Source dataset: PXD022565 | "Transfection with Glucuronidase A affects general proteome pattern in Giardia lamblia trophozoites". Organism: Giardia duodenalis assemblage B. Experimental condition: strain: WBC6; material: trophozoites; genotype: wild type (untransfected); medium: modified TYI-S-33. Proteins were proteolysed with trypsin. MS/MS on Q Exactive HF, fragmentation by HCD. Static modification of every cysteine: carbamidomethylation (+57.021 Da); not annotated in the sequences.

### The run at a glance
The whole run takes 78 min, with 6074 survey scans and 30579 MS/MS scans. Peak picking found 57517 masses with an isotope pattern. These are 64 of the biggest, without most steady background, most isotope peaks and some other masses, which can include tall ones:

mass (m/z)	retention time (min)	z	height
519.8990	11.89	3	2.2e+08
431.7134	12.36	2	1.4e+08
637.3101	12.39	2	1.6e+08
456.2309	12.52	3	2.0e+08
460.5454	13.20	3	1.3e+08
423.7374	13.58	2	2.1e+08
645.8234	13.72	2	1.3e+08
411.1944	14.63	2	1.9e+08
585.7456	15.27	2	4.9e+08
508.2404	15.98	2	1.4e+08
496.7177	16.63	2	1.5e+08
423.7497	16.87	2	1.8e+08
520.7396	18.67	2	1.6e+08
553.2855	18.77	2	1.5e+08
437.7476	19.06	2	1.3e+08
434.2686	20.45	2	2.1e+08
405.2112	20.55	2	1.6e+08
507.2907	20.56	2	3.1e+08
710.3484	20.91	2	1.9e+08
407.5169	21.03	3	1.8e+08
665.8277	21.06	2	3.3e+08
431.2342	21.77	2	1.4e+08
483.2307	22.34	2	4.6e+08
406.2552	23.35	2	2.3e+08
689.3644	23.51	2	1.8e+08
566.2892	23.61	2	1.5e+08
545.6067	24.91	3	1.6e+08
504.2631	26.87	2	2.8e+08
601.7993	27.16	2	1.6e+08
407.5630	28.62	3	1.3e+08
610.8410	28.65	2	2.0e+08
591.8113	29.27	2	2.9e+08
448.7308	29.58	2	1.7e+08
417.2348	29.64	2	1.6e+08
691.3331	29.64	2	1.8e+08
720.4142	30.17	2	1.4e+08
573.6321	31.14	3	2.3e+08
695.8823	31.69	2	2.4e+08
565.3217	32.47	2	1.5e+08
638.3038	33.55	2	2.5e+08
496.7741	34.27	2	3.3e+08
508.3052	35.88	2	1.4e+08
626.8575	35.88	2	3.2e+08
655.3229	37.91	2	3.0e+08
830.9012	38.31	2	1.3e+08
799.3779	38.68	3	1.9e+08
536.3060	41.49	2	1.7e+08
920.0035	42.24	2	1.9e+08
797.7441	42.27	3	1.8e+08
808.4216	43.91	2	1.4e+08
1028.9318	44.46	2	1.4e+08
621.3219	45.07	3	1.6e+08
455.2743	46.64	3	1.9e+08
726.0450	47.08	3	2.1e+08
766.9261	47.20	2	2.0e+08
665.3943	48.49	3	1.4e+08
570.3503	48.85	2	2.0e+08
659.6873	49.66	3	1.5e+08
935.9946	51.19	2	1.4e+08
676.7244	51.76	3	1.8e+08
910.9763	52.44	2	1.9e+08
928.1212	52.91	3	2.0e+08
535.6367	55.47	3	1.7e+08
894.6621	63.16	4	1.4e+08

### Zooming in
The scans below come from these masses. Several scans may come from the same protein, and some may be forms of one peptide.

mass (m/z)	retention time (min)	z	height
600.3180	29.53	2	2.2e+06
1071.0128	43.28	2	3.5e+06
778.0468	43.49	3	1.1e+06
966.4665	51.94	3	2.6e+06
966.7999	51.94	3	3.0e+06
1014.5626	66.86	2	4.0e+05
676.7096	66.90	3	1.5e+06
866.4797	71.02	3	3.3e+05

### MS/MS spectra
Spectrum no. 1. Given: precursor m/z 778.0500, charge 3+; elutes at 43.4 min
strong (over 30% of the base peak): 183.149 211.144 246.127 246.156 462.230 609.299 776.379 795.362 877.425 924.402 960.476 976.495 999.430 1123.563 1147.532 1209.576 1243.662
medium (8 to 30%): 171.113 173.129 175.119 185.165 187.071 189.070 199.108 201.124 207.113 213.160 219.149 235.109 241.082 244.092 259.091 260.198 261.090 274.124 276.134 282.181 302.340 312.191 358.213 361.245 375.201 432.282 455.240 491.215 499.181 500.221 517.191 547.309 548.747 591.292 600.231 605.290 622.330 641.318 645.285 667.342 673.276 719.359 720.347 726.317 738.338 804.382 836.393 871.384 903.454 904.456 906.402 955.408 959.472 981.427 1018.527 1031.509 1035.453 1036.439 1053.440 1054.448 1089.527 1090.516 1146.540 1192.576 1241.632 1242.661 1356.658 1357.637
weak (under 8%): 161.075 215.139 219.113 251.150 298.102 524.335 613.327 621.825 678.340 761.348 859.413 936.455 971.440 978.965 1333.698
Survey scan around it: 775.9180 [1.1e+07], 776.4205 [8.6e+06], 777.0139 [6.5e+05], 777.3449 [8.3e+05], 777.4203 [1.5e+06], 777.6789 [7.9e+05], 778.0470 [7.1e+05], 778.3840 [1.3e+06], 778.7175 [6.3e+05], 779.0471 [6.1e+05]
Fragment ions: 246.127 is a2+; 260.198 is y2+; 274.124 is b2+; 358.213 is internal-PLF; 361.245 is y3+; 432.282 is y4+; 491.215 is b8-H2O++; 500.221 is b8++; 547.309 is y5+; 548.747 is b9++; 605.290 is b10++; 645.285 is a5+; 673.276 is b5+; 719.359 is y7+; 776.379 is y8+; 859.413 is y9-H2O+; 871.384 is b7+; 877.425 is y9+; 959.472 is y10-NH3+; 971.440 is a8+; 976.495 is y10+; 981.427 is b8-H2O+; 999.430 is b8+; 1123.563 is y11+; 1209.576 is b10+; 1333.698 is y13+
Likeliest peptide: CIDFHPTQPLFVTGGDDATIK
Confidence: very strong, 99%
Looks chimeric with: AFVHWYVGEGMEEGEFSEAR [z=3] - 175.119 is y1+; 219.113 is b2+; 246.156 is y2+; 375.201 is y3+; 455.240 is b4+; 462.230 is y4+; 609.299 is y5+; 641.318 is b5+; 738.338 is y6+; 795.362 is y7+; 804.382 is b6+; 903.454 is b7+; 924.402 is y8+; 960.476 is b8+; 1146.540 is b10+

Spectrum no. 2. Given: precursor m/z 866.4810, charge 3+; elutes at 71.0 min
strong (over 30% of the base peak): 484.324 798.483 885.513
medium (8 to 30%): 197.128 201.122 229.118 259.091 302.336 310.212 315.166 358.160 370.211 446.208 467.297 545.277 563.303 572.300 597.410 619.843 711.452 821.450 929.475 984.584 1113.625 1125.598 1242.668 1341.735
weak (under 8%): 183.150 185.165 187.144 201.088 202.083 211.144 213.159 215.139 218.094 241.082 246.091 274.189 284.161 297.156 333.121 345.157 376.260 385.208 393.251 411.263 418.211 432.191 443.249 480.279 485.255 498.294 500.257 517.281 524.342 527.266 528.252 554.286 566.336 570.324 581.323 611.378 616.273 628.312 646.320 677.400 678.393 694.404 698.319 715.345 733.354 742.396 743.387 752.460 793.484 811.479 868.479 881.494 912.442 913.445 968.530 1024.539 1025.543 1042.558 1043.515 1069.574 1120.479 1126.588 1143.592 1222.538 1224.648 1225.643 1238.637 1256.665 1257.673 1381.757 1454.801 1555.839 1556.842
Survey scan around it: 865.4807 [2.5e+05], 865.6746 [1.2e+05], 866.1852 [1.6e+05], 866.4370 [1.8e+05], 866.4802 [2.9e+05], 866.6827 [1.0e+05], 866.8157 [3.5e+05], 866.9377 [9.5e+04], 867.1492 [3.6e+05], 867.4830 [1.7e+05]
Fragment ions: 183.150 is internal-LP-CO; 185.165 is internal-VI-CO; 187.144 is internal-IT-CO; 197.128 is internal-PV; 201.122 is b2+; 202.083 is internal-SN; 211.144 is internal-LP; 213.159 is internal-VI; 215.139 is internal-IT; 218.094 is internal-NM-CO; 229.118 is internal-VE; 241.082 is internal-EE-H2O; 246.091 is internal-NM; 259.091 is internal-EE; 274.189 is y2+; 284.161 is internal-SPV; 297.156 is b3-H2O+; 310.212 is internal-PVI; 315.166 is b3+; 333.121 is internal-SNM; 345.157 is internal-NMV; 358.160 is internal-VEE; 385.208 is internal-VTSP; 411.263 is internal-PVIT; 418.211 is a4+; 432.191 is internal-SNMV; 443.249 is internal-TLVE; 446.208 is b4+; 467.297 is y4-NH3+; 484.324 is y4+; 517.281 is a5+; 524.342 is internal-PVITL; 527.266 is b5-H2O+; 528.252 is b5-NH3+; 545.277 is b5+; 597.410 is y5+; 628.312 is b6-H2O+; 646.320 is b6+; 711.452 is y6+; 715.345 is b7-H2O+; 733.354 is b7+; 798.483 is y7+; 885.513 is y8+; 912.442 is b9-NH3+; 929.475 is b9+; 984.584 is y9+; 1024.539 is b10-H2O+; 1042.558 is b10+; 1113.625 is y10+; 1125.598 is b11-H2O+; 1126.588 is b11-NH3+; 1224.648 is y11-H2O+; 1225.643 is y11-NH3+; 1242.668 is y11+; 1341.735 is y12+
Likeliest peptide: LSNMVTSPVITLVEEVSSNLPLVR
Confidence: very strong, 99%

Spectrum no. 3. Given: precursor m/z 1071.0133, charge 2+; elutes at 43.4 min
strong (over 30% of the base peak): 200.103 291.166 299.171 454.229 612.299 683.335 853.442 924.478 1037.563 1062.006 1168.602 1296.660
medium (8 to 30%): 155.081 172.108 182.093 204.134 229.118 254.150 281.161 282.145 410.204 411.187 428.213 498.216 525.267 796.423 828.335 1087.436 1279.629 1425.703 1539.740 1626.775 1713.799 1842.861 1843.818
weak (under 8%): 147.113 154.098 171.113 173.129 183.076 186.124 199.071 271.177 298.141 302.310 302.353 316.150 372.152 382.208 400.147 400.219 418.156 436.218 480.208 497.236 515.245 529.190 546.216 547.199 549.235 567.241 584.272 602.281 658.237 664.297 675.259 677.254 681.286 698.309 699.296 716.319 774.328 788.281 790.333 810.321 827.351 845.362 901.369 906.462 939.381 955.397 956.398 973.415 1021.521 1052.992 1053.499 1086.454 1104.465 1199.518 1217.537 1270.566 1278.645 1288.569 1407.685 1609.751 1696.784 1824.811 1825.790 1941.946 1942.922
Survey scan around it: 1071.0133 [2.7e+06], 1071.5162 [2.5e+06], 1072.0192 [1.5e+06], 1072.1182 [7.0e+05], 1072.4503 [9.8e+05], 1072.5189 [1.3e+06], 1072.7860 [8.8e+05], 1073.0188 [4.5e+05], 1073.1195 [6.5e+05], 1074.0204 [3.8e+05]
Fragment ions: 147.113 is y1+; 171.113 is internal-AV; 172.108 is a2+; 182.093 is b2-H2O+; 183.076 is b2-NH3+; 186.124 is y2-H2O+; 200.103 is b2+; 204.134 is y2+; 229.118 is internal-VE; 271.177 is a3+; 281.161 is b3-H2O+; 282.145 is b3-NH3+; 291.166 is y3+; 298.141 is internal-VES-H2O; 299.171 is b3+; 316.150 is internal-VES; 372.152 is internal-NEQ; 400.219 is a4+; 410.204 is b4-H2O+; 411.187 is b4-NH3+; 418.156 is internal-ESSN; 428.213 is b4+; 436.218 is y4-H2O+; 454.229 is y4+; 497.236 is b5-H2O+; 498.216 is b5-NH3+; 515.245 is b5+; 525.267 is y5+; 584.272 is b6-H2O+; 602.281 is b6+; 612.299 is y6+; 683.335 is y7+; 698.309 is b7-H2O+; 699.296 is b7-NH3+; 716.319 is b7+; 796.423 is y8+; 827.351 is b8-H2O+; 828.335 is b8-NH3+; 845.362 is b8+; 853.442 is y9+; 906.462 is y10-H2O+; 924.478 is y10+; 956.398 is b9-NH3+; 973.415 is b9+; 1037.563 is y11+; 1062.006 is precursor-H2O++; 1086.454 is b10-H2O+; 1087.436 is b10-NH3+; 1104.465 is b10+; 1168.602 is y12+; 1217.537 is b11+; 1270.566 is b12-H2O+; 1278.645 is y13-H2O+; 1279.629 is y13-NH3+; 1296.660 is y13+; 1407.685 is y14-H2O+; 1425.703 is y14+; 1539.740 is y15+; 1609.751 is y16-NH3+; 1626.775 is y16+; 1696.784 is y17-NH3+; 1713.799 is y17+; 1842.861 is y18+
Likeliest peptide: QAVESSNEQMIAGLASAYSGK
Confidence: very strong, 99%

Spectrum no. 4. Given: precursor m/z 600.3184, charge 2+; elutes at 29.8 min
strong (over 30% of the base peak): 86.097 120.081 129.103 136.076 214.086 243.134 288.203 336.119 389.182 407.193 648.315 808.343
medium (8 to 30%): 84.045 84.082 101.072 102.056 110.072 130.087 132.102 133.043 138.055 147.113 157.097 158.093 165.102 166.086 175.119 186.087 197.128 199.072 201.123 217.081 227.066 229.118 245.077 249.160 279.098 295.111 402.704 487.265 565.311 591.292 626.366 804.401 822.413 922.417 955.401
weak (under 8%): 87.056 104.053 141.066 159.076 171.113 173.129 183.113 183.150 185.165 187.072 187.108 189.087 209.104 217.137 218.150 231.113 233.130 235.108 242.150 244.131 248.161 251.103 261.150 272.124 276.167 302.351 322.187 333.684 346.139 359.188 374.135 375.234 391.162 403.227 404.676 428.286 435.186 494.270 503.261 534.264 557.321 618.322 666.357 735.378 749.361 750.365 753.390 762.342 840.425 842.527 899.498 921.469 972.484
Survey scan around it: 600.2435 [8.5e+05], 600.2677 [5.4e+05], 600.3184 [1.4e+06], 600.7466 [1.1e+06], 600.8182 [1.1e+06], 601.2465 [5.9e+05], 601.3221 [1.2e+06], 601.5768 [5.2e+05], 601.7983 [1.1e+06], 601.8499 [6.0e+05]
Fragment ions: 84.045 is immonium E-H2O; 86.097 is immonium L/I; 102.056 is immonium E; 110.072 is immonium H; 132.102 is y1+; 209.104 is b2+; 243.134 is y2-H2O+; 322.187 is b3+; 333.684 is b7++; 494.270 is b5+; 565.311 is b6+; 666.357 is b7+; 735.378 is b8-H2O+; 753.390 is b8+; 822.413 is b9-H2O+; 840.425 is b9+
Likeliest peptide: AHLTAATSSVEI
Confidence: very strong, 99%
Looks chimeric with: EDFCGGMDIR [z=2] - 175.119 is y1+; 245.077 is b2+; 288.203 is y2+; 403.227 is y3+; 591.292 is y5+; 648.315 is y6+; 808.343 is y7+

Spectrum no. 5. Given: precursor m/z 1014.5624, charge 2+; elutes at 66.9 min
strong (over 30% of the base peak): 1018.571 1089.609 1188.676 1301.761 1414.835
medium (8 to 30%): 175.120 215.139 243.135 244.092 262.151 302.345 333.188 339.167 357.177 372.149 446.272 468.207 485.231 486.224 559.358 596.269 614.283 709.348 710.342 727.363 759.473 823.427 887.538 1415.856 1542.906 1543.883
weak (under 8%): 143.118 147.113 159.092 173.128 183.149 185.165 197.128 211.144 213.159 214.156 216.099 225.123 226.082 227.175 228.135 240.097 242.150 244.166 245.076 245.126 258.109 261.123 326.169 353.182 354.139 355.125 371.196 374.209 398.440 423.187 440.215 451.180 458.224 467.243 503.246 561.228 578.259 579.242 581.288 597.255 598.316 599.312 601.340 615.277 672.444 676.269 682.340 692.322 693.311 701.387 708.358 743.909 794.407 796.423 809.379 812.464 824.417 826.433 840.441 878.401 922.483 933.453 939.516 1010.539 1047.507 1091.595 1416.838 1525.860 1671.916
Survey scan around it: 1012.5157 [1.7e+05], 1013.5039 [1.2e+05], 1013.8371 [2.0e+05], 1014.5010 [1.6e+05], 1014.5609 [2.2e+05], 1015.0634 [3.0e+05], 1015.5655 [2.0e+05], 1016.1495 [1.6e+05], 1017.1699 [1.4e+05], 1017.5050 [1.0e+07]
Fragment ions: 175.120 is y1+; 185.165 is internal-IV-CO; 213.159 is internal-IV; 214.156 is internal-QL-CO; 215.139 is a2+; 216.099 is internal-QS; 225.123 is b2-H2O+; 226.082 is internal-NE-H2O; 227.175 is internal-LI; 228.135 is internal-LN; 240.097 is internal-EQ-H2O; 242.150 is internal-QL; 243.135 is b2+; 244.092 is internal-NE; 245.126 is y2-NH3+; 258.109 is internal-EQ; 262.151 is y2+; 333.188 is y3+; 339.167 is b3-H2O+; 354.139 is internal-NEQ-H2O; 357.177 is b3+; 372.149 is internal-NEQ; 446.272 is y4+; 458.224 is a4+; 468.207 is b4-H2O+; 486.224 is b4+; 559.358 is y5+; 596.269 is b5-H2O+; 597.255 is b5-NH3+; 614.283 is b5+; 672.444 is y6+; 709.348 is b6-H2O+; 710.342 is b6-NH3+; 727.363 is b6+; 759.473 is y7+; 823.427 is b7-NH3+; 840.441 is b7+; 887.538 is y8+; 922.483 is b8-NH3+; 939.516 is b8+; 1018.571 is y9+; 1089.609 is y10+; 1188.676 is y11+; 1301.761 is y12+; 1414.835 is y13+; 1542.906 is y14+
Likeliest peptide: ELNEQLIVAMQSIILASR
Confidence: very strong, 99%

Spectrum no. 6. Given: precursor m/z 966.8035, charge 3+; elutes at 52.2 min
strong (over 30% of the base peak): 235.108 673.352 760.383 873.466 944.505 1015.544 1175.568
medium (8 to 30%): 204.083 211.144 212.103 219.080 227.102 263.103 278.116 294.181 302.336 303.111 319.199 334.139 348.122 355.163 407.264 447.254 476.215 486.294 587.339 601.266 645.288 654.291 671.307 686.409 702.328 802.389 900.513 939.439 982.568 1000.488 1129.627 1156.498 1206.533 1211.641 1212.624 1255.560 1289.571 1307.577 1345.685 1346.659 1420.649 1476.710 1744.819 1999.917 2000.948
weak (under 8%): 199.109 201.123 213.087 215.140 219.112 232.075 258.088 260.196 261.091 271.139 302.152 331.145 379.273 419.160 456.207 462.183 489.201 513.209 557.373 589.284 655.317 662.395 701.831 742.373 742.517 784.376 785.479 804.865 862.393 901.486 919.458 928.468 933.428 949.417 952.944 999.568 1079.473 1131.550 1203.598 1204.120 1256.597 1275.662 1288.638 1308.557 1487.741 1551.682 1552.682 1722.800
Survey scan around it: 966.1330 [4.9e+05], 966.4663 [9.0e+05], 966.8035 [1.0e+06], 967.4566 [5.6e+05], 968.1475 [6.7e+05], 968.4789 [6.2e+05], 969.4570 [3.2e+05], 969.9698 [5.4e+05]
Fragment ions: 199.109 is internal-PE-CO; 201.123 is y2-NH3+; 215.140 is internal-TI; 219.080 is b2+; 227.102 is internal-PE; 232.075 is internal-CA; 261.091 is internal-ME; 302.152 is internal-IMG; 303.111 is internal-CAA; 319.199 is y3+; 331.145 is internal-GLC; 348.122 is b3+; 355.163 is internal-PEQ; 419.160 is b4+; 447.254 is y4+; 456.207 is internal-PEQT; 462.183 is internal-MGLC; 601.266 is b6-H2O+; 645.288 is b12-H2O++; 654.291 is b12++; 673.352 is y6+; 701.831 is b13-H2O++; 702.328 is b13-NH3++; 742.373 is y7-H2O+; 760.383 is y7+; 804.865 is b15++; 862.393 is b8+; 873.466 is y8+; 944.505 is y9+; 949.417 is b9+; 1015.544 is y10+; 1175.568 is y11+; 1206.533 is b11+; 1288.638 is y12+; 1289.571 is b24++; 1307.577 is b12+; 1345.685 is y13+; 1420.649 is b13+; 1476.710 is y14+; 1551.682 is b14+; 1552.682 is b14+ isotope
Likeliest peptide: SMEASLKDSEQTIMGLCAALSPEQTAK with an M+2 precursor
Confidence: very strong, 99%

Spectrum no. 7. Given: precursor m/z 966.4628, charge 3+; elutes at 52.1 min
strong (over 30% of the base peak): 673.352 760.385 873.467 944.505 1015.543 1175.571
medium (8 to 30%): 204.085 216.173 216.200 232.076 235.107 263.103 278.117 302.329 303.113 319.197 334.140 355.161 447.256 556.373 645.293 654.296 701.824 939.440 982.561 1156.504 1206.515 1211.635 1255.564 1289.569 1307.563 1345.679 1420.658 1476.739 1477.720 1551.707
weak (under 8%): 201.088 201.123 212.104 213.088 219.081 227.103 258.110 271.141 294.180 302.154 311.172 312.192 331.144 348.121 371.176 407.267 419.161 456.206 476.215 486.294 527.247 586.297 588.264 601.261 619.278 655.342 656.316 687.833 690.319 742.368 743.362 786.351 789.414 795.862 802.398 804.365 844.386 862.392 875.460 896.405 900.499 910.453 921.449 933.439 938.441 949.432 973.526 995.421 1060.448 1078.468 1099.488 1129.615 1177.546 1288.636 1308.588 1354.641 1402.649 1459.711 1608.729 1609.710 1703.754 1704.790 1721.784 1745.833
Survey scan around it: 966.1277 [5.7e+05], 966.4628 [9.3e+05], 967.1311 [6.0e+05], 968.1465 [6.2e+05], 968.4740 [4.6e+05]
Fragment ions: 201.088 is internal-EA; 201.123 is y2-NH3+; 219.081 is b2+; 227.103 is internal-PE; 232.076 is internal-CA; 258.110 is internal-EQ; 302.154 is internal-IMG; 303.113 is internal-CAA; 319.197 is y3+; 331.144 is internal-GLC; 348.121 is b3+; 355.161 is internal-PEQ; 419.161 is b4+; 447.256 is y4+; 456.206 is internal-PEQT; 527.247 is internal-PEQTA; 601.261 is b6-H2O+; 619.278 is b6+; 645.293 is b12-H2O++; 654.296 is b12++; 655.342 is y6-H2O+; 656.316 is y6-NH3+; 673.352 is y6+; 701.824 is b13-H2O++; 742.368 is y7-H2O+; 743.362 is y7-NH3+; 760.385 is y7+; 795.862 is b15-H2O++; 844.386 is b8-H2O+; 862.392 is b8+; 873.467 is y8+; 944.505 is y9+; 949.432 is b9+; 1015.543 is y10+; 1060.448 is b10-H2O+; 1078.468 is b10+; 1175.571 is y11+; 1206.515 is b11+; 1288.636 is y12+; 1289.569 is b12-H2O+; 1307.563 is b12+; 1345.679 is y13+; 1402.649 is b13-H2O+; 1420.658 is b13+; 1459.711 is y14-NH3+; 1476.739 is y14+; 1551.707 is b14+; 1608.729 is b15+; 1704.790 is b16-NH3+; 1721.784 is b16+
Likeliest peptide: SMEASLKDSEQTIMGLCAALSPEQTAK with an M+1 precursor
Confidence: very strong, 99%

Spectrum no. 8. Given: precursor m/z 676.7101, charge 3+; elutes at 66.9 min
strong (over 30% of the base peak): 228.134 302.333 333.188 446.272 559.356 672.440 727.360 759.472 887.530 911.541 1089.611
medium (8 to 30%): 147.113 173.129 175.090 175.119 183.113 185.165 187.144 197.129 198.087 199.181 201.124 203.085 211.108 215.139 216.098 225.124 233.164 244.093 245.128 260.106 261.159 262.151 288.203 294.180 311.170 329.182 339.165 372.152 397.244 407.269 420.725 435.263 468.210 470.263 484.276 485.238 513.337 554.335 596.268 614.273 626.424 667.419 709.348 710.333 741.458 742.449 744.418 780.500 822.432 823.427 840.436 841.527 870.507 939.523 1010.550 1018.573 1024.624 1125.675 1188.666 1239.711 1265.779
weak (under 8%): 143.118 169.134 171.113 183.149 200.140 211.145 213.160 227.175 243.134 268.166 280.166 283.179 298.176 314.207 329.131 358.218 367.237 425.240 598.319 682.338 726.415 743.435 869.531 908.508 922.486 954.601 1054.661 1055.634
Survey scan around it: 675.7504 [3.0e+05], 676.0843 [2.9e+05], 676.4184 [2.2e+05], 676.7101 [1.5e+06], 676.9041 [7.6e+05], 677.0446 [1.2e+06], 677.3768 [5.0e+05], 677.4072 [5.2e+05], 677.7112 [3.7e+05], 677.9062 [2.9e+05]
Same neutral mass as scan 5, in a different charge state and at about the same time. The peaks in common include that scan's y4+, y5+, y6+, y7+, y8+, y9+, y10+ and y11+.
Fragment ions: 143.118 is internal-VA-CO; 171.113 is internal-VA; 173.129 is internal-SI-CO; 175.090 is internal-AM-CO; 175.119 is y1+; 183.113 is internal-SI-H2O; 185.165 is internal-IV-CO; 198.087 is internal-QS-H2O; 199.181 is internal-LI-CO; 200.140 is internal-LN-CO; 201.124 is internal-SI; 203.085 is internal-AM; 213.160 is internal-IV; 215.139 is a2+; 216.098 is internal-QS; 225.124 is b2-H2O+; 227.175 is internal-LI; 228.134 is internal-LN; 243.134 is b2+; 244.093 is internal-NE; 260.106 is internal-MQ; 262.151 is y2+; 314.207 is internal-SII; 329.182 is a3+; 333.188 is y3+; 339.165 is b3-H2O+; 372.152 is internal-NEQ; 435.263 is y8-H2O++; 446.272 is y4+; 468.210 is b4-H2O+; 484.276 is internal-EQLI; 485.238 is internal-LNEQ; 559.356 is y5+; 596.268 is b5-H2O+; 614.273 is b5+; 672.440 is y6+; 709.348 is b6-H2O+; 710.333 is b6-NH3+; 727.360 is b6+; 741.458 is y7-H2O+; 742.449 is y7-NH3+; 759.472 is y7+; 822.432 is b7-H2O+; 823.427 is b7-NH3+; 870.507 is y8-NH3+; 887.530 is y8+; 922.486 is b8-NH3+; 939.523 is b8+; 1010.550 is b9+; 1018.573 is y9+; 1089.611 is y10+; 1188.666 is y11+
Likeliest peptide: ELNEQLIVAMQSIILASR
Confidence: very strong, 99%

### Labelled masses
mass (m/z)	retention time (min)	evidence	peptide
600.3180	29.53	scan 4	AHLTAATSSVEI
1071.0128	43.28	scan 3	QAVESSNEQMIAGLASAYSGK
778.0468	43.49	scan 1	CIDFHPTQPLFVTGGDDATIK
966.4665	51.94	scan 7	SMEASLKDSEQTIMGLCAALSPEQTAK with an M+1 precursor
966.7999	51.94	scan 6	SMEASLKDSEQTIMGLCAALSPEQTAK with an M+2 precursor
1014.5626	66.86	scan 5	ELNEQLIVAMQSIILASR
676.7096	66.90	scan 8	ELNEQLIVAMQSIILASR
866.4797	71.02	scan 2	LSNMVTSPVITLVEEVSSNLPLVR